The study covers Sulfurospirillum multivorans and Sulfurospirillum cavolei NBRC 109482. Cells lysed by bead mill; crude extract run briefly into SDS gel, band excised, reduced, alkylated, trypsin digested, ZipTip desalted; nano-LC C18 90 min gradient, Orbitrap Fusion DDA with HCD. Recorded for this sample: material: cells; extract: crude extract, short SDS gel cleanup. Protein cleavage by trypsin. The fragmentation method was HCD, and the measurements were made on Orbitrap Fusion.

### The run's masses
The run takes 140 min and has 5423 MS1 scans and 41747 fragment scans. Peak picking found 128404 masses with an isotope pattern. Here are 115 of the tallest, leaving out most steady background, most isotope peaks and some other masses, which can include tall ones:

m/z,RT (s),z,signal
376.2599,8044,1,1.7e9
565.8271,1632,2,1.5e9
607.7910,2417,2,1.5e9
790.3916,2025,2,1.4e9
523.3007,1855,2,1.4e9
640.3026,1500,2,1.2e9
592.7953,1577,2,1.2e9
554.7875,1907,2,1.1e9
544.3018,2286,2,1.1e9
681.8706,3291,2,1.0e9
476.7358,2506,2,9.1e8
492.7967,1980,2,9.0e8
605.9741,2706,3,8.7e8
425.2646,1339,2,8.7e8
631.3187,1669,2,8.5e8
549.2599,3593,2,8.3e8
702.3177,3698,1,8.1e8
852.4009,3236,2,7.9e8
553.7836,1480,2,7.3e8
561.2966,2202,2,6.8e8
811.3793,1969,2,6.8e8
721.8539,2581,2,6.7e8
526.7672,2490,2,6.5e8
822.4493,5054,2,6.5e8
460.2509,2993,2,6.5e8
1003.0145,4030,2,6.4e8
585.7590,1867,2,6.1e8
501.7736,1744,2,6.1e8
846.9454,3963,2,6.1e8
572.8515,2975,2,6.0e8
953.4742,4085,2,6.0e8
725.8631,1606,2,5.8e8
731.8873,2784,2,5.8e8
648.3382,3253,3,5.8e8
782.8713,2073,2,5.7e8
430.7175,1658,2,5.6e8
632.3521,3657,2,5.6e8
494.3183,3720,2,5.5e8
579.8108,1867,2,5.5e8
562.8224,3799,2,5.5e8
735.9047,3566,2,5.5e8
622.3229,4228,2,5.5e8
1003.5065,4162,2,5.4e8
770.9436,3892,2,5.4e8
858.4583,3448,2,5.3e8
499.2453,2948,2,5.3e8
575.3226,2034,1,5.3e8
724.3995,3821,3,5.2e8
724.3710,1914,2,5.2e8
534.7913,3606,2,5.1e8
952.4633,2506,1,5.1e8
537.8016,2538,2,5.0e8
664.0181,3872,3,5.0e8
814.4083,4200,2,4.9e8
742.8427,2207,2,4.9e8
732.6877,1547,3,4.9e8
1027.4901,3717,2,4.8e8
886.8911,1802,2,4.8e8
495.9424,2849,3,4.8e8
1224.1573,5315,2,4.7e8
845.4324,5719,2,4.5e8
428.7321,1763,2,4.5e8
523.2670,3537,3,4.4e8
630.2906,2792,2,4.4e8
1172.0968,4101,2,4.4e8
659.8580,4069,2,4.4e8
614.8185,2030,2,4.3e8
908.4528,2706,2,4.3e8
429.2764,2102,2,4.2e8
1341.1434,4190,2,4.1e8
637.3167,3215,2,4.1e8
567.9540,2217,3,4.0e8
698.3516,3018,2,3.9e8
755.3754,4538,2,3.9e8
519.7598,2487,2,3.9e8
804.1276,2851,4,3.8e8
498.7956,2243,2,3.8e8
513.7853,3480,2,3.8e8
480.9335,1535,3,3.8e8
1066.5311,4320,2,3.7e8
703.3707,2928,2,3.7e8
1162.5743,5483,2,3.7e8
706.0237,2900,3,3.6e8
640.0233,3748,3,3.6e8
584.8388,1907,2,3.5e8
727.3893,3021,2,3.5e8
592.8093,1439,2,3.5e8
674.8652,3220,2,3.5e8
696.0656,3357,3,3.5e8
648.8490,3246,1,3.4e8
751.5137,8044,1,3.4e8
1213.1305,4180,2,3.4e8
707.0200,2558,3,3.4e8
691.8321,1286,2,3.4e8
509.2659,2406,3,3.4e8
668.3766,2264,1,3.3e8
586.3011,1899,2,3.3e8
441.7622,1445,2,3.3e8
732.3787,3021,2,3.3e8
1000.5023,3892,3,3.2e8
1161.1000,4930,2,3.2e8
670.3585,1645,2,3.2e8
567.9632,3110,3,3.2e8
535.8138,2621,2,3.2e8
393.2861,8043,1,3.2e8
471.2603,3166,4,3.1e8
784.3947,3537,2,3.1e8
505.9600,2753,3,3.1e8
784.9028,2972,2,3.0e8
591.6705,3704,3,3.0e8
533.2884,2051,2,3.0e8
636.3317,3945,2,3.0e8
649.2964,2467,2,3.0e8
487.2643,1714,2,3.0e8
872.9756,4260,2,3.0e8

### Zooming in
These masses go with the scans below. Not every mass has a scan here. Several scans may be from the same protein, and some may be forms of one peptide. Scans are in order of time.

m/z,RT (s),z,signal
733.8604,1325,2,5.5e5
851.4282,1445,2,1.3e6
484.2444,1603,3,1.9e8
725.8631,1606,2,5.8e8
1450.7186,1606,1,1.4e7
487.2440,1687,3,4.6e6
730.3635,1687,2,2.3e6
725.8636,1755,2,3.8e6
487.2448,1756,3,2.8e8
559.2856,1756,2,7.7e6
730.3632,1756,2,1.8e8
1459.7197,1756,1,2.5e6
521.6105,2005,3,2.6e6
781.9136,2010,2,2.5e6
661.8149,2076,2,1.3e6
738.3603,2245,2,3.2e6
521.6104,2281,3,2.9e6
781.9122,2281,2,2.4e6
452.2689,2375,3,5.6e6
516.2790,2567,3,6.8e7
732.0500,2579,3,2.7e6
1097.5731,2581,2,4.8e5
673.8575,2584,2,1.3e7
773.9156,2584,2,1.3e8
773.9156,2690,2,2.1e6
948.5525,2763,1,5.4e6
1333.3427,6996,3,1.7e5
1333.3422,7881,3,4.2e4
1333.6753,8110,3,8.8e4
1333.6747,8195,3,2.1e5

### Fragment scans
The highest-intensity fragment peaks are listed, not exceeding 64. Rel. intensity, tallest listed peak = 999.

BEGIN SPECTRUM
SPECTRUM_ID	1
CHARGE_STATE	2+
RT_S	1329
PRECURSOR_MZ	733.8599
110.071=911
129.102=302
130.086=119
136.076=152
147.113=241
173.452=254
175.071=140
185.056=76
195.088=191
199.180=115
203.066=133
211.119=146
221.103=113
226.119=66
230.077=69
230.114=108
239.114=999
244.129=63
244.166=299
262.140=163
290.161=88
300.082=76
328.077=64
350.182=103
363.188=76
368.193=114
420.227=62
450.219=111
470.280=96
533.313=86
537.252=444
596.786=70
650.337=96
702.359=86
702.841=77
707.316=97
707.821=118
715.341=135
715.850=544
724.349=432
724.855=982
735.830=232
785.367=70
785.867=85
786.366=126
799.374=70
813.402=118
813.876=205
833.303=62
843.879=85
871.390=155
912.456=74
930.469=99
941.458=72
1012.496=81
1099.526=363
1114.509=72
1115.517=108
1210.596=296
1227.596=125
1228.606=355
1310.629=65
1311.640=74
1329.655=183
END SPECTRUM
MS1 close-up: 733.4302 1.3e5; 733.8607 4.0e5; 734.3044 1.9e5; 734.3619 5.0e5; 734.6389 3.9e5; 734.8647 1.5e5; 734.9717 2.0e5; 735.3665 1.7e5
Leading candidate: no peptide assigned

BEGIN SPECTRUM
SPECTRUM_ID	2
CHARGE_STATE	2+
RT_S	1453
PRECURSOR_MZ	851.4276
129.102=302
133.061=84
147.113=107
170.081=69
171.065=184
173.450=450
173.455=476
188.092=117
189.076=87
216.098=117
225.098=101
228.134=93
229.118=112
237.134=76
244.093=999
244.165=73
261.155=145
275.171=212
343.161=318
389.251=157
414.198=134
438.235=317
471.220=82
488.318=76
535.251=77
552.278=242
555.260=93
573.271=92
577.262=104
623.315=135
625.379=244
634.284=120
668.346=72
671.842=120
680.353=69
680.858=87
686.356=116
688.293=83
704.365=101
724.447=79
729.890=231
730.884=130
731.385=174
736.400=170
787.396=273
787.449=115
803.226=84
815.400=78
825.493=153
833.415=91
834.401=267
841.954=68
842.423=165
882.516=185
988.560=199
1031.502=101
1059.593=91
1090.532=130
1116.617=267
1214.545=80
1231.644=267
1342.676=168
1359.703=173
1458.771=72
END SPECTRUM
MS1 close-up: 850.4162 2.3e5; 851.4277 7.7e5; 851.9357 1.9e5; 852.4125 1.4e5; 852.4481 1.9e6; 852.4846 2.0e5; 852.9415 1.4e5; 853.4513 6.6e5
Leading candidate: DQVQDGAYTVHVKNK, 0.90
Fragment assignments: 147.113 y1+, 261.155 y2+, 389.251 y3+, 488.318 y4+, 625.379 y5+, 724.447 y6+, 825.493 y7+, 988.560 y8+, 1059.593 y9+, 1116.617 y10+, 1231.644 y11+, 1359.703 y12+, 680.353 y12++, 1458.771 y13+, 729.890 y13++, 244.093 b2+, 343.161 b3+, 471.220 b4+, 1214.545 b11+, 129.102 y1-H2O+, 1342.676 y12-NH3+, 671.842 y12-NH3++, 216.098 a2+, 842.423 prec-H2O++, 228.134 int. QV, 237.134 int. VH, 680.858 y12++ iso1

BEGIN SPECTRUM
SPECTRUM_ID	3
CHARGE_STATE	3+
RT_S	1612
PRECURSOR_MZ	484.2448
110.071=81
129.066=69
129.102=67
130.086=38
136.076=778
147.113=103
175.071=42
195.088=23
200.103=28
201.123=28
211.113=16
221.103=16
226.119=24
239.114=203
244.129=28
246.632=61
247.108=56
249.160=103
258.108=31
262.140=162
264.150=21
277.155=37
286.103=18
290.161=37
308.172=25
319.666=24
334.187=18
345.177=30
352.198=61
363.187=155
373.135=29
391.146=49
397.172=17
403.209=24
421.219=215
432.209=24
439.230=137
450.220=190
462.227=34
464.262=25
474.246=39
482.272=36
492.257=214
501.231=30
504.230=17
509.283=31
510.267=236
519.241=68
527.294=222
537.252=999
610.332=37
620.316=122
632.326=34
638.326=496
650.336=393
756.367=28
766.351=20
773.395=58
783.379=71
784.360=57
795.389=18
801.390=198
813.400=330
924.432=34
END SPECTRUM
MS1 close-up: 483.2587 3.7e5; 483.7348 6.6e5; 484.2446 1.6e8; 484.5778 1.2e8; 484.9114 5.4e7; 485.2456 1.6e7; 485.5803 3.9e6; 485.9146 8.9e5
Leading candidate: HTLSAQYISSTDK, 0.99
Fragment assignments: 147.113 y1+, 262.140 y2+, 363.187 y3+, 450.220 y4+, 537.252 y5+, 650.336 y6+, 813.400 y7+, 239.114 b2+, 352.198 b3+, 439.230 b4+, 510.267 b5+, 638.326 b6+, 319.666 b6++, 801.390 b7+, 129.102 y1-H2O+, 130.086 y1-NH3+, 244.129 y2-H2O+, 345.177 y3-H2O+, 432.209 y4-H2O+, 519.241 y5-H2O+, 632.326 y6-H2O+, 795.389 y7-H2O+, 924.432 y8-NH3+, 462.227 y8-H2O++, 221.103 b2-H2O+, 334.187 b3-H2O+, 421.219 b4-H2O+, 211.113 b4-H2O++, 492.257 b5-H2O+, 246.632 b5-H2O++, 620.316 b6-H2O+, 783.379 b7-H2O+, 784.360 b7-NH3+, 482.272 a5+, 610.332 a6+, 773.395 a7+, 175.071 int. SS, 200.103 int. AQ, 201.123 int. LS, 249.160 int. YI-CO, 277.155 int. YI, 391.146 int. SSTD, 110.071 immonium H, 136.076 immonium Y

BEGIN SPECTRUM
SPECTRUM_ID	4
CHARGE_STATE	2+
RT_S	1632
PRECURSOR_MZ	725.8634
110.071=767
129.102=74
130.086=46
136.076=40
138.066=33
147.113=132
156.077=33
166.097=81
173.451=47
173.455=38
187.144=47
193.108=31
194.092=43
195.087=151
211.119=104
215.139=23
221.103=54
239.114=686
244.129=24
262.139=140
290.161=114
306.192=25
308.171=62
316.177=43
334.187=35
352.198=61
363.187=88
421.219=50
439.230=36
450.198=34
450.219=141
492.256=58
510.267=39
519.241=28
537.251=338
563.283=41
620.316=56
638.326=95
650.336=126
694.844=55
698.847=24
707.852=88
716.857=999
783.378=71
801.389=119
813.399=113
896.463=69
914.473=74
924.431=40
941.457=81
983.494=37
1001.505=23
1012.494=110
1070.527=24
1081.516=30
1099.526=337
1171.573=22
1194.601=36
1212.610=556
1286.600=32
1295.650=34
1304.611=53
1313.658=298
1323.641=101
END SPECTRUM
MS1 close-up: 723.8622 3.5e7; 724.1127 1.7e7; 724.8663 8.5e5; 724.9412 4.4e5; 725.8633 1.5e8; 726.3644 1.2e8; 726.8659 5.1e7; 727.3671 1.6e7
The same neutral mass as scan 3, at another charge and at about the same time. The peaks in common include scan 3's b7+, y1+, y2+, y3+, y4+, y5+, y6+ and y7+.
Leading candidate: HTLSAQYISSTDK, 0.99
Fragment assignments: 147.113 y1+, 262.139 y2+, 363.187 y3+, 450.219 y4+, 537.251 y5+, 650.336 y6+, 813.399 y7+, 941.457 y8+, 1012.494 y9+, 1099.526 y10+, 1212.610 y11+, 1313.658 y12+, 239.114 b2+, 352.198 b3+, 439.230 b4+, 510.267 b5+, 638.326 b6+, 801.389 b7+, 914.473 b8+, 1001.505 b9+, 1304.611 b12+, 129.102 y1-H2O+, 130.086 y1-NH3+, 244.129 y2-H2O+, 519.241 y5-H2O+, 924.431 y8-NH3+, 1081.516 y10-H2O+, 1194.601 y11-H2O+, 1295.650 y12-H2O+, 221.103 b2-H2O+, 334.187 b3-H2O+, 421.219 b4-H2O+, 492.256 b5-H2O+, 620.316 b6-H2O+, 783.378 b7-H2O+, 896.463 b8-H2O+, 983.494 b9-H2O+, 1070.527 b10-H2O+, 1171.573 b11-H2O+, 1286.600 b12-H2O+, 211.119 a2+, 716.857 prec-H2O++, 187.144 int. TL-CO, 215.139 int. TL, 450.198 int. SAQY, 110.071 immonium H, 136.076 immonium Y

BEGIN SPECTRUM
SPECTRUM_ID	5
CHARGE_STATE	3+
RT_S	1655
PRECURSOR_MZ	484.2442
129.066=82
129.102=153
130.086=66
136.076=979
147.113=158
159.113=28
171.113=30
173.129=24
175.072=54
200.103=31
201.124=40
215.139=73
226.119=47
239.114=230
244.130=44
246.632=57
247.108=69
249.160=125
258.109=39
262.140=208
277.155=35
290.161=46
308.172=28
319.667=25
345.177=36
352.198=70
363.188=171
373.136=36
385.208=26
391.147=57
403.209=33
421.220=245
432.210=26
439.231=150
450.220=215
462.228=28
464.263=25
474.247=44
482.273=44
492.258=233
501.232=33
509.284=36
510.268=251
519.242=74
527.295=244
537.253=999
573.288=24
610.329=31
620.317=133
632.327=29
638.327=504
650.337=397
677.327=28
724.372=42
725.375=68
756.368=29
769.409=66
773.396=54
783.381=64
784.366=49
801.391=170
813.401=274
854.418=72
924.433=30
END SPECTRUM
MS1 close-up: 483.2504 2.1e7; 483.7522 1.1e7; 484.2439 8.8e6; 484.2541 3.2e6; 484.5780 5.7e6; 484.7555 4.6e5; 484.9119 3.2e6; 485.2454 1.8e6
The same neutral mass as scan 4, at another charge and at about the same time. Shared peaks include scan 4's b7+, y1+, y2+, y3+, y4+, y5+, y6+ and y7+.
Leading candidate: HTLSAQYISSTDK, 0.99
Fragment assignments: 147.113 y1+, 262.140 y2+, 363.188 y3+, 450.220 y4+, 537.253 y5+, 650.337 y6+, 813.401 y7+, 239.114 b2+, 352.198 b3+, 439.231 b4+, 510.268 b5+, 638.327 b6+, 319.667 b6++, 801.391 b7+, 129.102 y1-H2O+, 130.086 y1-NH3+, 244.130 y2-H2O+, 345.177 y3-H2O+, 432.210 y4-H2O+, 519.242 y5-H2O+, 632.327 y6-H2O+, 924.433 y8-NH3+, 462.228 y8-H2O++, 421.220 b4-H2O+, 492.258 b5-H2O+, 246.632 b5-H2O++, 620.317 b6-H2O+, 783.381 b7-H2O+, 784.366 b7-NH3+, 482.273 a5+, 610.329 a6+, 773.396 a7+, 173.129 int. LS-CO, 175.072 int. SS, 200.103 int. AQ, 201.124 int. LS, 215.139 int. TL, 249.160 int. YI-CO, 277.155 int. YI, 391.147 int. SSTD, 136.076 immonium Y

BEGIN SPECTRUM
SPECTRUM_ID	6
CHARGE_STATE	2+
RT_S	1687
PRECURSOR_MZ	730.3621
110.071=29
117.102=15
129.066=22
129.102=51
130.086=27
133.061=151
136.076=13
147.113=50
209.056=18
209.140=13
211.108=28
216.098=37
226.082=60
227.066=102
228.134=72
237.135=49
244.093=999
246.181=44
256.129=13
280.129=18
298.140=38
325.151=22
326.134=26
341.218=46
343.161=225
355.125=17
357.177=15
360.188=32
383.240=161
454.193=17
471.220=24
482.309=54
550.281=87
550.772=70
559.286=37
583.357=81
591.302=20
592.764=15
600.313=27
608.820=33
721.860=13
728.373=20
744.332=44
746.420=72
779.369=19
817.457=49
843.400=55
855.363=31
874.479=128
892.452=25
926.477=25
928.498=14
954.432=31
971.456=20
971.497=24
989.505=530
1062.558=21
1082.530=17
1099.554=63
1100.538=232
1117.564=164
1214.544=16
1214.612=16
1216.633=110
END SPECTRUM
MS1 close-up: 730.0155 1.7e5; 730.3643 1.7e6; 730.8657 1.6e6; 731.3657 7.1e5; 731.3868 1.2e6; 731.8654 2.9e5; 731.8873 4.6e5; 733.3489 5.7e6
Against scan 2, this peptide measures about 242.13 Da lighter. The peaks in common include that scan's b2+, b3+, b4+, b11+ and y1+. Moved by the same mass: that scan's y4+ to 246.181 (y2+ here), y5+ to 383.240 (y3+ here), y6+ to 482.309 (y4+ here), y7+ to 583.357 (y5+ here), y8+ to 746.420 (y6+ here).
Leading candidate: DQVQDGAYTVHVK, 0.99
Fragment assignments: 147.113 y1+, 246.181 y2+, 383.240 y3+, 482.309 y4+, 583.357 y5+, 746.420 y6+, 817.457 y7+, 874.479 y8+, 989.505 y9+, 1117.564 y10+, 559.286 y10++, 1216.633 y11+, 608.820 y11++, 244.093 b2+, 343.161 b3+, 471.220 b4+, 1214.544 b11+, 129.102 y1-H2O+, 130.086 y1-NH3+, 971.497 y9-H2O+, 1099.554 y10-H2O+, 1100.538 y10-NH3+, 550.281 y10-H2O++, 550.772 y10-NH3++, 226.082 b2-H2O+, 227.066 b2-NH3+, 325.151 b3-H2O+, 326.134 b3-NH3+, 454.193 b4-NH3+, 216.098 a2+, 129.066 int. GA, 209.140 int. VH-CO, 228.134 int. QV, 237.135 int. VH, 110.071 immonium H, 136.076 immonium Y

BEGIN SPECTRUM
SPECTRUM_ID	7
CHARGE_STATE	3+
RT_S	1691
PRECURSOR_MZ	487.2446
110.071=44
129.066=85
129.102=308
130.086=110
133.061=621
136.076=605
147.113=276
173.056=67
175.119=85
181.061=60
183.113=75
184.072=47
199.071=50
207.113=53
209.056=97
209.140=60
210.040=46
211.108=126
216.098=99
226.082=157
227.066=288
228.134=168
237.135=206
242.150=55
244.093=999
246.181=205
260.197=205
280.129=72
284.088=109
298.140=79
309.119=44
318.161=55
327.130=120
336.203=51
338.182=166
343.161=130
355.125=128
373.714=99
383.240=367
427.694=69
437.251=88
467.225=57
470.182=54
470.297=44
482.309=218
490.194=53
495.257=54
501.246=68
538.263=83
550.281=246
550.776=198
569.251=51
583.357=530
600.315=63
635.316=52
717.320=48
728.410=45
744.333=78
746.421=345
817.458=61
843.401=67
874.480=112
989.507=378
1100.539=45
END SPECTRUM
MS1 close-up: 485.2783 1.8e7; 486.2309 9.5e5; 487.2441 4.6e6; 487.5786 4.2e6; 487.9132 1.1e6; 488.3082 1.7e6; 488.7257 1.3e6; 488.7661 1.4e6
The same neutral mass as scan 6, at another charge and at about the same time. Shared peaks include scan 6's y2+, y3+, y4+, y5+, y6+, y7+, y8+ and y9+.
Leading candidate: DQVQDGAYTVHVK, 0.99
Fragment assignments: 147.113 y1+, 246.181 y2+, 383.240 y3+, 482.309 y4+, 583.357 y5+, 746.421 y6+, 373.714 y6++, 817.458 y7+, 874.480 y8+, 989.507 y9+, 495.257 y9++, 244.093 b2+, 343.161 b3+, 129.102 y1-H2O+, 130.086 y1-NH3+, 728.410 y6-H2O+, 1100.539 y10-NH3+, 550.281 y10-H2O++, 550.776 y10-NH3++, 226.082 b2-H2O+, 227.066 b2-NH3+, 216.098 a2+, 129.066 int. GA, 173.056 int. DG, 209.140 int. VH-CO, 228.134 int. QV, 237.135 int. VH, 336.203 int. VHV, 338.182 int. TVH, 437.251 int. TVHV, 501.246 int. YTVH, 110.071 immonium H, 136.076 immonium Y

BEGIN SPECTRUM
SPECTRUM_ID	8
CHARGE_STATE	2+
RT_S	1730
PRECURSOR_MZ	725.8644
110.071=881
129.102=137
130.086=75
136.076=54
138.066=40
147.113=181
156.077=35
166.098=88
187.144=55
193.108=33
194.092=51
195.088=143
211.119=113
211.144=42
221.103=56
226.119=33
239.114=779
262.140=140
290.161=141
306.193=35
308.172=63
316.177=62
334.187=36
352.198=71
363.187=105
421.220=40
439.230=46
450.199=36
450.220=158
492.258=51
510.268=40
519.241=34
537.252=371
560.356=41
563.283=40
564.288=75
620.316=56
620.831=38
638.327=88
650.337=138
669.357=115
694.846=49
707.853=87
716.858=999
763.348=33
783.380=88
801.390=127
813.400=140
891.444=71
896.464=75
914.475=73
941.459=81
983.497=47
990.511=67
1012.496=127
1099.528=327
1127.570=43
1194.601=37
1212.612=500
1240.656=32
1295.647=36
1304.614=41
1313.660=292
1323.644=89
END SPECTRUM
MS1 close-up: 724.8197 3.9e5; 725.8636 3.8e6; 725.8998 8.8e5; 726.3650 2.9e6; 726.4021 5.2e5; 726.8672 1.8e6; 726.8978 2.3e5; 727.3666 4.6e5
The same neutral mass as scan 3, at another charge, but 2 min later. The peaks in common include scan 3's b7+, y1+, y2+, y3+, y4+, y5+, y6+ and y7+.
Leading candidate: HTLSAQYISSTDK, 0.99
Fragment assignments: 147.113 y1+, 262.140 y2+, 363.187 y3+, 450.220 y4+, 537.252 y5+, 650.337 y6+, 813.400 y7+, 941.459 y8+, 1012.496 y9+, 1099.528 y10+, 1212.612 y11+, 1313.660 y12+, 239.114 b2+, 352.198 b3+, 439.230 b4+, 510.268 b5+, 638.327 b6+, 801.390 b7+, 914.475 b8+, 1304.614 b12+, 129.102 y1-H2O+, 130.086 y1-NH3+, 519.241 y5-H2O+, 1194.601 y11-H2O+, 1295.647 y12-H2O+, 221.103 b2-H2O+, 334.187 b3-H2O+, 421.220 b4-H2O+, 492.258 b5-H2O+, 620.316 b6-H2O+, 783.380 b7-H2O+, 896.464 b8-H2O+, 983.497 b9-H2O+, 211.119 a2+, 716.858 prec-H2O++, 450.199 int. SAQY, 110.071 immonium H, 136.076 immonium Y

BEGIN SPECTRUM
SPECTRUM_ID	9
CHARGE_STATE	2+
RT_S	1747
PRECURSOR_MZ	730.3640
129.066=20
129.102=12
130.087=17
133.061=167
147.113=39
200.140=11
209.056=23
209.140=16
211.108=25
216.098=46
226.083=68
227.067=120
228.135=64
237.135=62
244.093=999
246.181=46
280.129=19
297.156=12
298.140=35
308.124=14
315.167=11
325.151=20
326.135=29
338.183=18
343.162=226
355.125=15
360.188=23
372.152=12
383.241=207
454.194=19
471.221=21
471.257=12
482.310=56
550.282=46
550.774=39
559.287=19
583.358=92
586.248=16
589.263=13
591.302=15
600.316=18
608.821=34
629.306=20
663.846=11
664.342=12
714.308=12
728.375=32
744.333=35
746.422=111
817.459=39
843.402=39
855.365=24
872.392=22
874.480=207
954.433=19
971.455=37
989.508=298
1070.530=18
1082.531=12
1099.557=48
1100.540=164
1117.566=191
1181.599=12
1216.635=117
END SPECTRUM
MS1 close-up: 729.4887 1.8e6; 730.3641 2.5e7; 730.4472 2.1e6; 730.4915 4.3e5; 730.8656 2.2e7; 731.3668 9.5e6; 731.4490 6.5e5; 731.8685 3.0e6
Same neutral mass as scan 7, at another charge. Shared peaks include scan 7's y2+, y3+, y4+, y5+, y6+, y7+, y8+ and y9+.
Leading candidate: DQVQDGAYTVHVK, 0.99
Fragment assignments: 147.113 y1+, 246.181 y2+, 383.241 y3+, 482.310 y4+, 583.358 y5+, 746.422 y6+, 817.459 y7+, 874.480 y8+, 989.508 y9+, 1117.566 y10+, 559.287 y10++, 1216.635 y11+, 608.821 y11++, 244.093 b2+, 343.162 b3+, 471.221 b4+, 586.248 b5+, 714.308 b7+, 129.102 y1-H2O+, 130.087 y1-NH3+, 1099.557 y10-H2O+, 1100.540 y10-NH3+, 550.282 y10-H2O++, 550.774 y10-NH3++, 663.846 y12-H2O++, 664.342 y12-NH3++, 226.083 b2-H2O+, 227.067 b2-NH3+, 325.151 b3-H2O+, 326.135 b3-NH3+, 454.194 b4-NH3+, 216.098 a2+, 315.167 a3+, 129.066 int. GA, 200.140 int. QV-CO, 209.140 int. VH-CO, 228.135 int. QV, 237.135 int. VH, 338.183 int. TVH, 372.152 int. QDGA

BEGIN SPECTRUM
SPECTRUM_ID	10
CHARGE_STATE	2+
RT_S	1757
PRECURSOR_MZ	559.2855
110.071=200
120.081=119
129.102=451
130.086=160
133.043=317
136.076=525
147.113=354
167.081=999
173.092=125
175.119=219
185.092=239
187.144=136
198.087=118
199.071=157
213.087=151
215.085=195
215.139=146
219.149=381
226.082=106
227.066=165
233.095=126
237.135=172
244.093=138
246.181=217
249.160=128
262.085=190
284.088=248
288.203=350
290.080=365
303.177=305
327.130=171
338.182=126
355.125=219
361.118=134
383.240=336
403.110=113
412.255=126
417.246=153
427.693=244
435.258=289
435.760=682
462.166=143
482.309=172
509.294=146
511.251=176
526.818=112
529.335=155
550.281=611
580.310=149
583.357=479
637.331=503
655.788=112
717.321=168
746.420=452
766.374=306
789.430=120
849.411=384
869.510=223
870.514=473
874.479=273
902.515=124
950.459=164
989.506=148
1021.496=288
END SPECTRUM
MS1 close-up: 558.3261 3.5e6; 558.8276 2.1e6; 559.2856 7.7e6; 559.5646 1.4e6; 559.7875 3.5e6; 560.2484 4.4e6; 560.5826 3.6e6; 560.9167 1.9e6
Relative to scan 6, the neutral mass is about 342.15 Da lighter. Shared peaks include that scan's y1+, y2+, y3+, y4+, y5+, y6+, y8+ and y9+.
Leading candidate: QDGAYTVHVK, 0.99
Fragment assignments: 147.113 y1+, 246.181 y2+, 383.240 y3+, 482.309 y4+, 583.357 y5+, 746.420 y6+, 874.479 y8+, 989.506 y9+, 244.093 b2+, 129.102 y1-H2O+, 130.086 y1-NH3+, 226.082 b2-H2O+, 227.066 b2-NH3+, 284.088 b3-NH3+, 355.125 b4-NH3+, 717.321 b7-H2O+, 427.693 b8-H2O++, 550.281 prec-H2O++, 338.182 int. TVH, 110.071 immonium H, 136.076 immonium Y

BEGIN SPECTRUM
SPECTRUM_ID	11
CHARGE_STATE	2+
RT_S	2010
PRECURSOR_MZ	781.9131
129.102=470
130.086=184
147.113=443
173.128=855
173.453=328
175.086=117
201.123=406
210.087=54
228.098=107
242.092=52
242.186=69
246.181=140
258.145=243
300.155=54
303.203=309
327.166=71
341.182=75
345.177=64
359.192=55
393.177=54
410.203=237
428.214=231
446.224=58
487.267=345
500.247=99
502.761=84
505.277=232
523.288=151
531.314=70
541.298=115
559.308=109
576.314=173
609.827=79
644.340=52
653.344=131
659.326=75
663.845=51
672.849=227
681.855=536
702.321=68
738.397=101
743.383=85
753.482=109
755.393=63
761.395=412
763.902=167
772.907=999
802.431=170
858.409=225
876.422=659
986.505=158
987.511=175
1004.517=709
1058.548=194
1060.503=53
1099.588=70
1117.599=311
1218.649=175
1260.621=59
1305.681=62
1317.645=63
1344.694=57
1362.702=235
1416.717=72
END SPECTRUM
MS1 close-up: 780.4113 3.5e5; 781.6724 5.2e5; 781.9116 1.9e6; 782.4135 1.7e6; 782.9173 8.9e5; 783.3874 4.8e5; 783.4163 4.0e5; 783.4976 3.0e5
Leading candidate: SLGSTLKDGQAW[+15.9949]GVK, 0.90
Fragment assignments: 147.113 y1+, 246.181 y2+, 303.203 y3+, 505.277 y4+, 576.314 y5+, 761.395 y7+, 876.422 y8+, 1004.517 y9+, 502.761 y9++, 1117.599 y10+, 1218.649 y11+, 609.827 y11++, 1305.681 y12+, 653.344 y12++, 1362.702 y13+, 681.855 y13++, 738.397 y14++, 201.123 b2+, 258.145 b3+, 345.177 b4+, 446.224 b5+, 559.308 b6+, 802.431 b8+, 987.511 b10+, 1058.548 b11+, 1260.621 b12+, 1317.645 b13+, 659.326 b13++, 1416.717 b14+, 129.102 y1-H2O+, 130.086 y1-NH3+, 487.267 y4-H2O+, 858.409 y8-H2O+, 986.505 y9-H2O+, 1099.588 y10-H2O+, 644.340 y12-H2O++, 1344.694 y13-H2O+, 672.849 y13-H2O++, 327.166 b4-H2O+, 428.214 b5-H2O+, 541.298 b6-H2O+, 173.128 a2+, 531.314 a6+, 772.907 prec-H2O++, 242.186 int. LK, 359.192 int. LGST

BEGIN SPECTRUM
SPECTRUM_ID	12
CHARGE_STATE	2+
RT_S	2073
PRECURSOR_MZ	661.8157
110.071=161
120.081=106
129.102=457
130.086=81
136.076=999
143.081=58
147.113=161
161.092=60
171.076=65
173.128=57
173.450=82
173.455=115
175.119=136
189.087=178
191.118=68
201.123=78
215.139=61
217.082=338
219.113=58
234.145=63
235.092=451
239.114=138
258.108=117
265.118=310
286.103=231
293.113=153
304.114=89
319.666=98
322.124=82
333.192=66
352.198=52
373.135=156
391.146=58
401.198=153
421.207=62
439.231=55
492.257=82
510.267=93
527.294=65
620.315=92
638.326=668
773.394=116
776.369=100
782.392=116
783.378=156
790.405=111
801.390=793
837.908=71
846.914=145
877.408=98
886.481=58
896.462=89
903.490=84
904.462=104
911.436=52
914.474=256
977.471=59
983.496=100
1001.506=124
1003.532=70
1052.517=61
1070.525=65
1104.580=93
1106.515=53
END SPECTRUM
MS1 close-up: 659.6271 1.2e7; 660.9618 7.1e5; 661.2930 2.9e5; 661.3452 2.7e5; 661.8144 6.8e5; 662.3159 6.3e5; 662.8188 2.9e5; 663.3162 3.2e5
Relative to scan 5, the neutral mass is about 128.09 Da lighter. The peaks in common include scan 5's b2+, b3+, b4+, b5+, b6+, b6++ and b7+. Shifted by that mass: scan 5's y3+ to 235.092 (y2+ here), y4+ to 322.124 (y3+ here).
Leading candidate: HTLSAQYISSTD, 0.99
Fragment assignments: 235.092 y2+, 322.124 y3+, 239.114 b2+, 352.198 b3+, 439.231 b4+, 510.267 b5+, 638.326 b6+, 319.666 b6++, 801.390 b7+, 401.198 b7++, 914.474 b8+, 1001.506 b9+, 217.082 y2-H2O+, 304.114 y3-H2O+, 391.146 y4-H2O+, 492.257 b5-H2O+, 620.315 b6-H2O+, 783.378 b7-H2O+, 896.462 b8-H2O+, 983.496 b9-H2O+, 1070.525 b10-H2O+, 773.394 a7+, 886.481 a8+, 161.092 int. ST-CO, 171.076 int. ST-H2O, 173.128 int. LS-CO, 189.087 int. ST, 201.123 int. LS, 215.139 int. TL, 110.071 immonium H, 136.076 immonium Y

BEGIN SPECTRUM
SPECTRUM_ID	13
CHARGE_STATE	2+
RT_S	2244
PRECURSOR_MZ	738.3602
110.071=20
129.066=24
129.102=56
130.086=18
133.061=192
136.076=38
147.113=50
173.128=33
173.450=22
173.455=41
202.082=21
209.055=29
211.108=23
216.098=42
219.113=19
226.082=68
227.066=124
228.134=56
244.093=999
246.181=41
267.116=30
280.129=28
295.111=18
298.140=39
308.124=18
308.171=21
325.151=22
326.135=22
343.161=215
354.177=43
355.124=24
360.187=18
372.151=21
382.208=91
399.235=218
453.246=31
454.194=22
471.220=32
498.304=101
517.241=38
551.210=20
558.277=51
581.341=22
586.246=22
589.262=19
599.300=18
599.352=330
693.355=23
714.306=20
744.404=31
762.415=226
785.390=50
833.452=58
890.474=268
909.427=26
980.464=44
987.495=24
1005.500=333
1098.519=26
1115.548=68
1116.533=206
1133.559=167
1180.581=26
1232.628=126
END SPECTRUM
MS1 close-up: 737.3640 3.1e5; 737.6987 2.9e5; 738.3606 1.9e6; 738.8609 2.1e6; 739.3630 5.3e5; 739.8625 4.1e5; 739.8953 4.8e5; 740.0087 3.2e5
Relative to scan 9, the neutral mass is about 15.99 Da heavier. The peaks in common include scan 9's b2+, b3+, b4+, b5+, b7+, y1+ and y2+. Shifted by that mass: that scan's y3+ to 399.235, y4+ to 498.304, y5+ to 599.352, y6+ to 762.415, y7+ to 833.452.
Leading candidate: DQVQDGAYTVH[+15.9949]VK, 0.90
Fragment assignments: 147.113 y1+, 246.181 y2+, 399.235 y3+, 498.304 y4+, 599.352 y5+, 762.415 y6+, 833.452 y7+, 890.474 y8+, 1005.500 y9+, 1133.559 y10+, 1232.628 y11+, 244.093 b2+, 343.161 b3+, 471.220 b4+, 586.246 b5+, 714.306 b7+, 129.102 y1-H2O+, 130.086 y1-NH3+, 382.208 y3-NH3+, 581.341 y5-H2O+, 744.404 y6-H2O+, 987.495 y9-H2O+, 1115.548 y10-H2O+, 1116.533 y10-NH3+, 558.277 y10-H2O++, 226.082 b2-H2O+, 227.066 b2-NH3+, 325.151 b3-H2O+, 326.135 b3-NH3+, 454.194 b4-NH3+, 216.098 a2+, 129.066 int. GA, 228.134 int. QV, 354.177 int. TVH[+15.9949], 372.151 int. QDGA, 453.246 int. TVH[+15.9949]V, 517.241 int. YTVH[+15.9949], 110.071 immonium H, 136.076 immonium Y

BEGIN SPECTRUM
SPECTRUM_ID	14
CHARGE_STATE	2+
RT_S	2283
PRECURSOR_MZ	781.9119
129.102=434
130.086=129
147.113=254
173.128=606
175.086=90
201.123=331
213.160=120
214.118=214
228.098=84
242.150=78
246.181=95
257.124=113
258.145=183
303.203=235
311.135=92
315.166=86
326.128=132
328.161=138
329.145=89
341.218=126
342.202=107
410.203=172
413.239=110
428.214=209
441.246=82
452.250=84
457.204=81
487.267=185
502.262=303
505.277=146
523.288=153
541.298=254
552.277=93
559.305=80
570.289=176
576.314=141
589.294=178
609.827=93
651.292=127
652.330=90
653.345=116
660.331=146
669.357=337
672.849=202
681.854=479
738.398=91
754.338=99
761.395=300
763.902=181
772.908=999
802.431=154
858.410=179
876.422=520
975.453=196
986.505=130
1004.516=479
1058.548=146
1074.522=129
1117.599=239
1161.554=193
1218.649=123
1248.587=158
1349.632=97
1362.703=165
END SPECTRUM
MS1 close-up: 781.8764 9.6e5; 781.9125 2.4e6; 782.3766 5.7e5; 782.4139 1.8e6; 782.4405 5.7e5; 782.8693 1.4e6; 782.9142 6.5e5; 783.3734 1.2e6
The same precursor as scan 11, but 5 min later. Recurring here: scan 11's y9+, y10+, y11+, y11++, y12++, y13+, y13++ and y14++.
Leading candidate: SLGSTLKDGQAW[+15.9949]GVK, 0.90
Fragment assignments: 147.113 y1+, 246.181 y2+, 303.203 y3+, 505.277 y4+, 576.314 y5+, 761.395 y7+, 876.422 y8+, 1004.516 y9+, 1117.599 y10+, 1218.649 y11+, 609.827 y11++, 653.345 y12++, 1362.703 y13+, 681.854 y13++, 738.398 y14++, 201.123 b2+, 258.145 b3+, 559.305 b6+, 802.431 b8+, 1058.548 b11+, 129.102 y1-H2O+, 130.086 y1-NH3+, 487.267 y4-H2O+, 858.410 y8-H2O+, 986.505 y9-H2O+, 672.849 y13-H2O++, 428.214 b5-H2O+, 541.298 b6-H2O+, 173.128 a2+, 772.908 prec-H2O++, 257.124 int. GQA

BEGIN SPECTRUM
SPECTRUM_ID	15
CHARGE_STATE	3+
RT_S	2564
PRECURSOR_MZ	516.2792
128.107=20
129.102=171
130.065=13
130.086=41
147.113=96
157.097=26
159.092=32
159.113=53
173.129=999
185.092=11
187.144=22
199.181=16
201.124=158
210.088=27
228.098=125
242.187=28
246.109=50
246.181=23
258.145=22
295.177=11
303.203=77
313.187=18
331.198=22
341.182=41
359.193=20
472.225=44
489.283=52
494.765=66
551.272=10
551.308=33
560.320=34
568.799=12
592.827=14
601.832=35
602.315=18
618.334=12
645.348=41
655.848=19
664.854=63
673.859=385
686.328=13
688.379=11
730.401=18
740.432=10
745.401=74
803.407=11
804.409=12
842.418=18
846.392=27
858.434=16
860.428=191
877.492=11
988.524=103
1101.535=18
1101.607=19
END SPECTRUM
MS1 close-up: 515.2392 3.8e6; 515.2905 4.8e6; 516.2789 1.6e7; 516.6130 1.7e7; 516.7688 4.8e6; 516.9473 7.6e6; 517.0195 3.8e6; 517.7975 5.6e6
Compared with scan 14, the neutral mass is about 15.99 Da lighter. Recurring here: scan 14's b2+, b3+, y1+, y2+ and y3+. Shifted by that mass: that scan's y4+ to 489.283, y5+ to 560.320, y7+ to 745.401, y8+ to 860.428, y9+ to 988.524.
Leading candidate: SLGSTLKDGQAWGVK, 0.99
Fragment assignments: 147.113 y1+, 246.181 y2+, 303.203 y3+, 489.283 y4+, 560.320 y5+, 688.379 y6+, 745.401 y7+, 860.428 y8+, 988.524 y9+, 494.765 y9++, 1101.607 y10+, 551.308 y10++, 601.832 y11++, 645.348 y12++, 673.859 y13++, 730.401 y14++, 201.124 b2+, 258.145 b3+, 129.102 y1-H2O+, 130.086 y1-NH3+, 592.827 y11-H2O++, 664.854 y13-H2O++, 173.129 a2+, 157.097 int. GV, 228.098 int. GST-H2O, 242.187 int. LK, 246.109 int. GST, 359.193 int. LGST, 159.092 immonium W

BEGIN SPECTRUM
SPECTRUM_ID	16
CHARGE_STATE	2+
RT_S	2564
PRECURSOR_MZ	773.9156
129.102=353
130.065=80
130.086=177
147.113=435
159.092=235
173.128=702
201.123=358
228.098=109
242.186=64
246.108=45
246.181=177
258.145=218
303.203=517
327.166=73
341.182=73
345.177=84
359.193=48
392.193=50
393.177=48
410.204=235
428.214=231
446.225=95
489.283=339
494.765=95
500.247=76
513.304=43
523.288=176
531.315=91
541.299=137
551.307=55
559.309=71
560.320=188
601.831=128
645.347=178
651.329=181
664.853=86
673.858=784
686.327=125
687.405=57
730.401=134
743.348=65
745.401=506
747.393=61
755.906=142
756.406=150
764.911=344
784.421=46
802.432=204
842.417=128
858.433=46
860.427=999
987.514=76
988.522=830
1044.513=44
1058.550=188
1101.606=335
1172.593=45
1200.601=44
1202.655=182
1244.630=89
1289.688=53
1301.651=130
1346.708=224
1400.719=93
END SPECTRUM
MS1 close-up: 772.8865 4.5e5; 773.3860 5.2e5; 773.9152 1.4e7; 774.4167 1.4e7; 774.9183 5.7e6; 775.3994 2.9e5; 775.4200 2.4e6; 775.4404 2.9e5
The same neutral mass as scan 15, in a different charge state and at about the same time. Shared peaks include scan 15's y9+, y9++, y10+, y10++, y11++, y12++, y13++ and y14++.
Leading candidate: SLGSTLKDGQAWGVK, 0.99
Fragment assignments: 147.113 y1+, 246.181 y2+, 303.203 y3+, 489.283 y4+, 560.320 y5+, 745.401 y7+, 860.427 y8+, 988.522 y9+, 494.765 y9++, 1101.606 y10+, 551.307 y10++, 1202.655 y11+, 601.831 y11++, 1289.688 y12+, 645.347 y12++, 1346.708 y13+, 673.858 y13++, 730.401 y14++, 201.123 b2+, 258.145 b3+, 345.177 b4+, 446.225 b5+, 559.309 b6+, 687.405 b7+, 802.432 b8+, 987.514 b10+, 1058.550 b11+, 1244.630 b12+, 1301.651 b13+, 651.329 b13++, 1400.719 b14+, 129.102 y1-H2O+, 130.086 y1-NH3+, 664.853 y13-H2O++, 327.166 b4-H2O+, 428.214 b5-H2O+, 541.299 b6-H2O+, 784.421 b8-H2O+, 173.128 a2+, 531.315 a6+, 764.911 prec-H2O++, 228.098 int. GST-H2O, 242.186 int. LK, 246.108 int. GST, 359.193 int. LGST, 159.092 immonium W

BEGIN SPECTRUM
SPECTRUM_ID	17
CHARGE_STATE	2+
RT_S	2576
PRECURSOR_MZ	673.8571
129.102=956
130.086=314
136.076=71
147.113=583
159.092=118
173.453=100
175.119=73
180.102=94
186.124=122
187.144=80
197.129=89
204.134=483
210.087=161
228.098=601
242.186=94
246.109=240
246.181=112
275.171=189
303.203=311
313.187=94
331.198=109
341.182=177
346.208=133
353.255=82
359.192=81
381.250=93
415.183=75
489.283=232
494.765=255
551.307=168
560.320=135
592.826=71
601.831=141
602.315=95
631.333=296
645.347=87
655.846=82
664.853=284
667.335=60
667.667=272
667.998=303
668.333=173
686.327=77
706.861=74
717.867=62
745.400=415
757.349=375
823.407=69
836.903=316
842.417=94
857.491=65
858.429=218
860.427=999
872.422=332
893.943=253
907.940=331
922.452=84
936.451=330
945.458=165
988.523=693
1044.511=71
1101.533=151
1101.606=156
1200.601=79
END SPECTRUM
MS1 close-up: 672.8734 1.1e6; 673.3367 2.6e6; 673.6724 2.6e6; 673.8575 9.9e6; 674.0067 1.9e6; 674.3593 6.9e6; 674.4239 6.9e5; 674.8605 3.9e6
Relative to scan 15, this peptide measures about 200.12 Da lighter. The peaks in common include that scan's y7+, y8+, y9+, y9++, y10+, y10++, y11++ and y12++.
Leading candidate: GSTLKDGQAWGVK, 0.99
Fragment assignments: 147.113 y1+, 246.181 y2+, 303.203 y3+, 489.283 y4+, 560.320 y5+, 745.400 y7+, 860.427 y8+, 988.523 y9+, 494.765 y9++, 1101.606 y10+, 551.307 y10++, 601.831 y11++, 645.347 y12++, 246.109 b3+, 359.192 b4+, 602.315 b6+, 858.429 b9+, 1044.511 b10+, 1101.533 b11+, 1200.601 b12+, 129.102 y1-H2O+, 130.086 y1-NH3+, 842.417 y8-H2O+, 592.826 y11-H2O++, 228.098 b3-H2O+, 341.182 b4-H2O+, 331.198 a4+, 664.853 prec-H2O++, 242.186 int. LK, 159.092 immonium W

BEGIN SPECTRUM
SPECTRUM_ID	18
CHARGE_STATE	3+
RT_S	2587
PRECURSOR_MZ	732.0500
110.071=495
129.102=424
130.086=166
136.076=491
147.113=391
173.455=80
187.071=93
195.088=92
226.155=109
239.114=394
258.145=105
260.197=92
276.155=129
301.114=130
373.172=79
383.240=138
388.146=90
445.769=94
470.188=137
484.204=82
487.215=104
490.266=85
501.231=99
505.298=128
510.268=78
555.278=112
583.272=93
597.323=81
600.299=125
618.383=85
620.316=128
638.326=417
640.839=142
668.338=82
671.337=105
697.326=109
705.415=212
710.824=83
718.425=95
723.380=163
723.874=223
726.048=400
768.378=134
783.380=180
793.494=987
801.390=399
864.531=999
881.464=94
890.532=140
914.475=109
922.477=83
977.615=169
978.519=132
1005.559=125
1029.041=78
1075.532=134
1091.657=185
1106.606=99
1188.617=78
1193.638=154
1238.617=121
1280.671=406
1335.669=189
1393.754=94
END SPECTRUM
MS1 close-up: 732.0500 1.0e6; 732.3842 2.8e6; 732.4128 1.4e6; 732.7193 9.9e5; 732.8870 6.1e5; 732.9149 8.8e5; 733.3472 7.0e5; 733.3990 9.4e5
Relative to scan 8, the neutral mass is about 743.41 Da heavier. Shared peaks include scan 8's b2+, b5+, b6+, b7+, b8+ and y1+. Moved by the same mass: that scan's y2+ to 1005.559 (y9+ here), y3+ to 1106.606 (y10+ here), y4+ to 1193.638 (y11+ here), y5+ to 1280.671 (y12+ here), y6+ to 1393.754 (y13+ here).
Leading candidate: HTLSAQYISSTDK[+57.0215]SLGSTLK, 0.90
Fragment assignments: 147.113 y1+, 260.197 y2+, 505.298 y5+, 618.383 y6+, 705.415 y7+, 890.532 y8+, 445.769 y8++, 1005.559 y9+, 1106.606 y10+, 1193.638 y11+, 597.323 y11++, 1280.671 y12+, 640.839 y12++, 1393.754 y13+, 978.519 y18++, 1029.041 y19++, 239.114 b2+, 510.268 b5+, 638.326 b6+, 801.390 b7+, 914.475 b8+, 129.102 y1-H2O+, 130.086 y1-NH3+, 620.316 b6-H2O+, 783.380 b7-H2O+, 726.048 prec-H2O+++, 258.145 int. SLG, 110.071 immonium H, 136.076 immonium Y

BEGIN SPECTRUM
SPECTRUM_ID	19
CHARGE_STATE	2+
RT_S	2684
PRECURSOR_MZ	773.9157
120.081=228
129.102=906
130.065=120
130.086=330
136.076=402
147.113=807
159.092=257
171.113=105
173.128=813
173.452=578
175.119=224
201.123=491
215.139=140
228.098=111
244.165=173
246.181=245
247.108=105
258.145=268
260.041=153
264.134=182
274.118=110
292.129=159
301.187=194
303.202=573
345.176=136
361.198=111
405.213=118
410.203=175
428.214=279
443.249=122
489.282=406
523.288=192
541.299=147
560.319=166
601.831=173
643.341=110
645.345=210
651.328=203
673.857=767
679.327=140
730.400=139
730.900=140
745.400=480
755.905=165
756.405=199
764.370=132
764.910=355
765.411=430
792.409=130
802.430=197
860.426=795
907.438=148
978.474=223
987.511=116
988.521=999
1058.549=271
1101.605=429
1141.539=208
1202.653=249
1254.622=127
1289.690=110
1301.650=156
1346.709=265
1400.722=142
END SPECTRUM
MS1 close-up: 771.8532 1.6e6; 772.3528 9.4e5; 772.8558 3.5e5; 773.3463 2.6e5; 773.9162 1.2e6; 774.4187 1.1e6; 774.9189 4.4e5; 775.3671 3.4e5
The same precursor as scan 16, but 2 min later. The peaks in common include scan 16's y10+, y11+, y11++, y12+, y12++, y13+, y13++ and y14++.
Leading candidate: SLGSTLKDGQAWGVK, 0.99
Fragment assignments: 147.113 y1+, 246.181 y2+, 303.202 y3+, 489.282 y4+, 560.319 y5+, 745.400 y7+, 860.426 y8+, 988.521 y9+, 1101.605 y10+, 1202.653 y11+, 601.831 y11++, 1289.690 y12+, 645.345 y12++, 1346.709 y13+, 673.857 y13++, 730.400 y14++, 201.123 b2+, 258.145 b3+, 345.176 b4+, 802.430 b8+, 987.511 b10+, 1058.549 b11+, 1301.650 b13+, 651.328 b13++, 1400.722 b14+, 129.102 y1-H2O+, 130.086 y1-NH3+, 428.214 b5-H2O+, 541.299 b6-H2O+, 173.128 a2+, 764.910 prec-H2O++, 171.113 int. LG, 215.139 int. TL, 159.092 immonium W, 730.900 y14++ iso1, 765.411 prec-H2O++ iso1

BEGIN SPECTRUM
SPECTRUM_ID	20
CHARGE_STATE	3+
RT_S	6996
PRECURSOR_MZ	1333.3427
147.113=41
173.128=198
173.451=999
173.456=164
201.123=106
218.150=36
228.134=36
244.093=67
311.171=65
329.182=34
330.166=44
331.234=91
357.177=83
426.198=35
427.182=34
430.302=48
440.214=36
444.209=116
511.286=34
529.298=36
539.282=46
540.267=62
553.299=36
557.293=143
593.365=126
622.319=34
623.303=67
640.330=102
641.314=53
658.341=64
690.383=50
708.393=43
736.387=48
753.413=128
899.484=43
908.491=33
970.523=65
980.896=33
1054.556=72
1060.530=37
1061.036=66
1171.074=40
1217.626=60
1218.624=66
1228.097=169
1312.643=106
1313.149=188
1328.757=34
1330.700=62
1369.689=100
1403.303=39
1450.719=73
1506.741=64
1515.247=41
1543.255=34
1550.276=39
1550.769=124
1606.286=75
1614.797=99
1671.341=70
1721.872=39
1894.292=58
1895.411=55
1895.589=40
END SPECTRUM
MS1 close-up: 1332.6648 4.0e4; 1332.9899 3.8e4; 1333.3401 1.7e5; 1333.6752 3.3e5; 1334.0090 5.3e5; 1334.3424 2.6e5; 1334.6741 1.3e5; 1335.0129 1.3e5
Leading candidate: SIENLTLQAQYLGINGYTSGSDKDVLYFQADYVLAK, 0.99
Fragment assignments: 147.113 y1+, 218.150 y2+, 331.234 y3+, 430.302 y4+, 593.365 y5+, 708.393 y6+, 1054.556 y9+, 1217.626 y10+, 1330.700 y11+, 1060.530 y19++, 1312.643 y24++, 1450.719 y26++, 1550.276 y28++, 201.123 b2+, 330.166 b3+, 444.209 b4+, 557.293 b5+, 658.341 b6+, 899.484 b8+, 970.523 b9+, 690.383 y6-H2O+, 426.198 b4-H2O+, 427.182 b4-NH3+, 539.282 b5-H2O+, 540.267 b5-NH3+, 640.330 b6-H2O+, 641.314 b6-NH3+, 753.413 b7-H2O+, 173.128 a2+, 529.298 a5+, 228.134 int. NL, 244.093 int. EN, 311.171 int. NLT-H2O, 329.182 int. NLT, 357.177 int. IEN, 1061.036 y19++ iso1, 1218.624 y10+ iso1, 1313.149 y24++ iso1, 1550.769 y28++ iso1

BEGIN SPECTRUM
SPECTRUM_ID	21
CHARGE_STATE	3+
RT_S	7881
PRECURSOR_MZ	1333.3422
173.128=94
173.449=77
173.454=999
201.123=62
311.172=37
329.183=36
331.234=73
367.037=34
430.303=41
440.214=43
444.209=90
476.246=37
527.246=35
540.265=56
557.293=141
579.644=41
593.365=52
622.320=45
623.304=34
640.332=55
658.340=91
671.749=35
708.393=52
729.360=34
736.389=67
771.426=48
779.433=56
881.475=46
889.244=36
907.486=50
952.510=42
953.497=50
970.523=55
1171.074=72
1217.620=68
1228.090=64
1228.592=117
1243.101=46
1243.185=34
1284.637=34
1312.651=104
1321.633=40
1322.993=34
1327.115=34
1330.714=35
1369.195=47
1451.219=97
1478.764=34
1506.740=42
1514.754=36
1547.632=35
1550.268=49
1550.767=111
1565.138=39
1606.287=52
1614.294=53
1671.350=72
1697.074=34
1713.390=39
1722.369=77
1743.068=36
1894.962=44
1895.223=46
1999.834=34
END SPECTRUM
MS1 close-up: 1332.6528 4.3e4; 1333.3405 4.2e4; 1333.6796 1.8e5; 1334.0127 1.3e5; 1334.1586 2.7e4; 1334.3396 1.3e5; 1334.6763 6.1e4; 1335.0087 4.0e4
Same precursor as scan 20, but 15 min later. The peaks in common include that scan's y3+, y4+, y5+, y6+, y10+, y11+, y24++ and y28++.
Leading candidate: SIENLTLQAQYLGINGYTSGSDKDVLYFQADYVLAK, 0.90
Fragment assignments: 331.234 y3+, 430.303 y4+, 593.365 y5+, 708.393 y6+, 779.433 y7+, 907.486 y8+, 1217.620 y10+, 1330.714 y11+, 1312.651 y24++, 1369.195 y25++, 1514.754 y27++, 1550.268 y28++, 1614.294 y29++, 201.123 b2+, 444.209 b4+, 557.293 b5+, 658.340 b6+, 771.426 b7+, 970.523 b9+, 540.265 b5-NH3+, 640.332 b6-H2O+, 881.475 b8-H2O+, 952.510 b9-H2O+, 953.497 b9-NH3+, 173.128 a2+, 311.172 int. NLT-H2O, 329.183 int. NLT, 1550.767 y28++ iso1

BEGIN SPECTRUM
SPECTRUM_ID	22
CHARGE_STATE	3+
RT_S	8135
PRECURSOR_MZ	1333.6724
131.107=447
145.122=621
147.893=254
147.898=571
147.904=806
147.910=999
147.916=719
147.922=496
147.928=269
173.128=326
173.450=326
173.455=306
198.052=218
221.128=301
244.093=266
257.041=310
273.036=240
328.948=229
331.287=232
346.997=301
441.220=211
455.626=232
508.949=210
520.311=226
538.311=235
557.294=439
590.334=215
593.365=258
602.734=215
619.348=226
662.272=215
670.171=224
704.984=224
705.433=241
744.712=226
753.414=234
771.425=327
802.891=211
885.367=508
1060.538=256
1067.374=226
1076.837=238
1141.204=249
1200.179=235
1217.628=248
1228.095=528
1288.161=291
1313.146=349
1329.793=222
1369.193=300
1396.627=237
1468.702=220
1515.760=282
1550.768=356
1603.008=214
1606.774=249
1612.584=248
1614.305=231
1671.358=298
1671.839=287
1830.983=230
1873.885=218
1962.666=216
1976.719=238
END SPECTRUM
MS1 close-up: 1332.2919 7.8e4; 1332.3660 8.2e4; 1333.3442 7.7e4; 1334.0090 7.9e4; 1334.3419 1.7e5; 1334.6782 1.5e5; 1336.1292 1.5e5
Compared with scan 20, the neutral mass is about 0.99 Da heavier. Recurring here: that scan's b5+, y5+, y10+ and y19++. Shifted by that mass, divided by the ion's charge: scan 20's y24++ to 1313.146, y28++ to 1550.768.
Leading candidate: SIENLTLQAQYLGIN[+0.9840]GYTSGSDKDVLYFQADYVLAK, 0.80
Fragment assignments: 593.365 y5+, 1217.628 y10+, 1060.538 y19++, 1313.146 y24++, 1550.768 y28++, 1671.358 y30++, 557.294 b5+, 771.425 b7+, 1228.095 b23++, 753.414 b7-H2O+, 173.128 a2+

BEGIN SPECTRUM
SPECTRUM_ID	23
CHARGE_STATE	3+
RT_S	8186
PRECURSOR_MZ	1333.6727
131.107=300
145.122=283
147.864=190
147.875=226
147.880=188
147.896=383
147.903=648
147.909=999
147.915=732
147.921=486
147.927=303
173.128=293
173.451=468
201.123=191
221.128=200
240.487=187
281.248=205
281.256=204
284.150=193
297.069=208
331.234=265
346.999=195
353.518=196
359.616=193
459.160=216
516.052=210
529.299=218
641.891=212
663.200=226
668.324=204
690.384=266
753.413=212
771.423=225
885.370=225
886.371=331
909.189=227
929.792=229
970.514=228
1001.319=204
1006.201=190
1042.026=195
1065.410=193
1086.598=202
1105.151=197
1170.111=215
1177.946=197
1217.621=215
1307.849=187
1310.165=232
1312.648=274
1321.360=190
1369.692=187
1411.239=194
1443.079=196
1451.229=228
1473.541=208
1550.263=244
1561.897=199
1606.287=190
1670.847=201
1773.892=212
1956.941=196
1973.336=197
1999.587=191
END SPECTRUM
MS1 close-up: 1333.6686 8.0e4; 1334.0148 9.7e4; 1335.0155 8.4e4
Leading candidate: SIENLTLQAQYLGINGYTSGSDKDVLYFQADYVLAK selected as M+1, 0.50
Fragment assignments: 331.234 y3+, 1217.621 y10+, 1312.648 y24++, 1550.263 y28++, 1670.847 y30++, 201.123 b2+, 771.423 b7+, 970.514 b9+, 690.384 y6-H2O+, 753.413 b7-H2O+, 173.128 a2+

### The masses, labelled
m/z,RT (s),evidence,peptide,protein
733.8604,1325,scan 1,not assigned,-
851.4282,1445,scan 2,DQVQDGAYTVHVKNK,Porin (A0AA86DZD5)
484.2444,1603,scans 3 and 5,HTLSAQYISSTDK,Porin (A0AA86DZD5)
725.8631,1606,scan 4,HTLSAQYISSTDK,Porin (A0AA86DZD5)
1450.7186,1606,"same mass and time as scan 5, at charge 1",HTLSAQYISSTDK,Porin (A0AA86DZD5)
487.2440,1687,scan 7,DQVQDGAYTVHVK,Porin (A0AA86DZD5)
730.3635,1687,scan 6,DQVQDGAYTVHVK,Porin (A0AA86DZD5)
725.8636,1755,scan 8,HTLSAQYISSTDK,Porin (A0AA86DZD5)
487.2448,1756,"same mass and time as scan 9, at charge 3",DQVQDGAYTVHVK,Porin (A0AA86DZD5)
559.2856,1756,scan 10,QDGAYTVHVK,Porin (A0AA86DZD5)
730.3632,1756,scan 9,DQVQDGAYTVHVK,Porin (A0AA86DZD5)
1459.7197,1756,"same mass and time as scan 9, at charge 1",DQVQDGAYTVHVK,Porin (A0AA86DZD5)
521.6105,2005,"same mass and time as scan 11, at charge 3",SLGSTLKDGQAW[+15.9949]GVK,Porin (A0AA86DZD5)
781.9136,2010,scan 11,SLGSTLKDGQAW[+15.9949]GVK,Porin (A0AA86DZD5)
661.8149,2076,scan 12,HTLSAQYISSTD,Porin (A0AA86DZD5)
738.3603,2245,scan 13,DQVQDGAYTVH[+15.9949]VK,Porin (A0AA86DZD5)
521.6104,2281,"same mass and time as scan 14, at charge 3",SLGSTLKDGQAW[+15.9949]GVK,Porin (A0AA86DZD5)
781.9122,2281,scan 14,SLGSTLKDGQAW[+15.9949]GVK,Porin (A0AA86DZD5)
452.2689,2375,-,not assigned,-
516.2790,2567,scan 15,SLGSTLKDGQAWGVK,Porin (A0AA86DZD5)
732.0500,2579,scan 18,HTLSAQYISSTDK[+57.0215]SLGSTLK,Porin (A0AA86DZD5)
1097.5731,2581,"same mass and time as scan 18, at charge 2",HTLSAQYISSTDK[+57.0215]SLGSTLK,Porin (A0AA86DZD5)
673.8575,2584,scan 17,GSTLKDGQAWGVK,Porin (A0AA86DZD5)
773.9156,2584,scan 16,SLGSTLKDGQAWGVK,Porin (A0AA86DZD5)
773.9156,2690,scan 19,SLGSTLKDGQAWGVK,Porin (A0AA86DZD5)
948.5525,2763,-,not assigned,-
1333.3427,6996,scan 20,SIENLTLQAQYLGINGYTSGSDKDVLYFQADYVLAK,Porin (A0AA86DZD5)
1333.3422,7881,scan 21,SIENLTLQAQYLGINGYTSGSDKDVLYFQADYVLAK,Porin (A0AA86DZD5)
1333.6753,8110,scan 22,SIENLTLQAQYLGIN[+0.9840]GYTSGSDKDVLYFQADYVLAK (uncertain),"Porin (A0AA86DZD5), if the peptide is right"
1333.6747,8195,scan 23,SIENLTLQAQYLGINGYTSGSDKDVLYFQADYVLAK selected as M+1 (only a guess),"Porin (A0AA86DZD5), if the peptide is right"

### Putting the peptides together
- Scans 2, 3, 4, 5, 6, 7, 8, 9, 10, 11, 12, 13, 14, 15, 16, 17, 18, 19, 20 and 21: 9 peptides of Porin (SMUL_3013, A0AA86DZD5). These scans cover residues 190-268 of its 416 residues. Scans 22 and 23 may belong here too.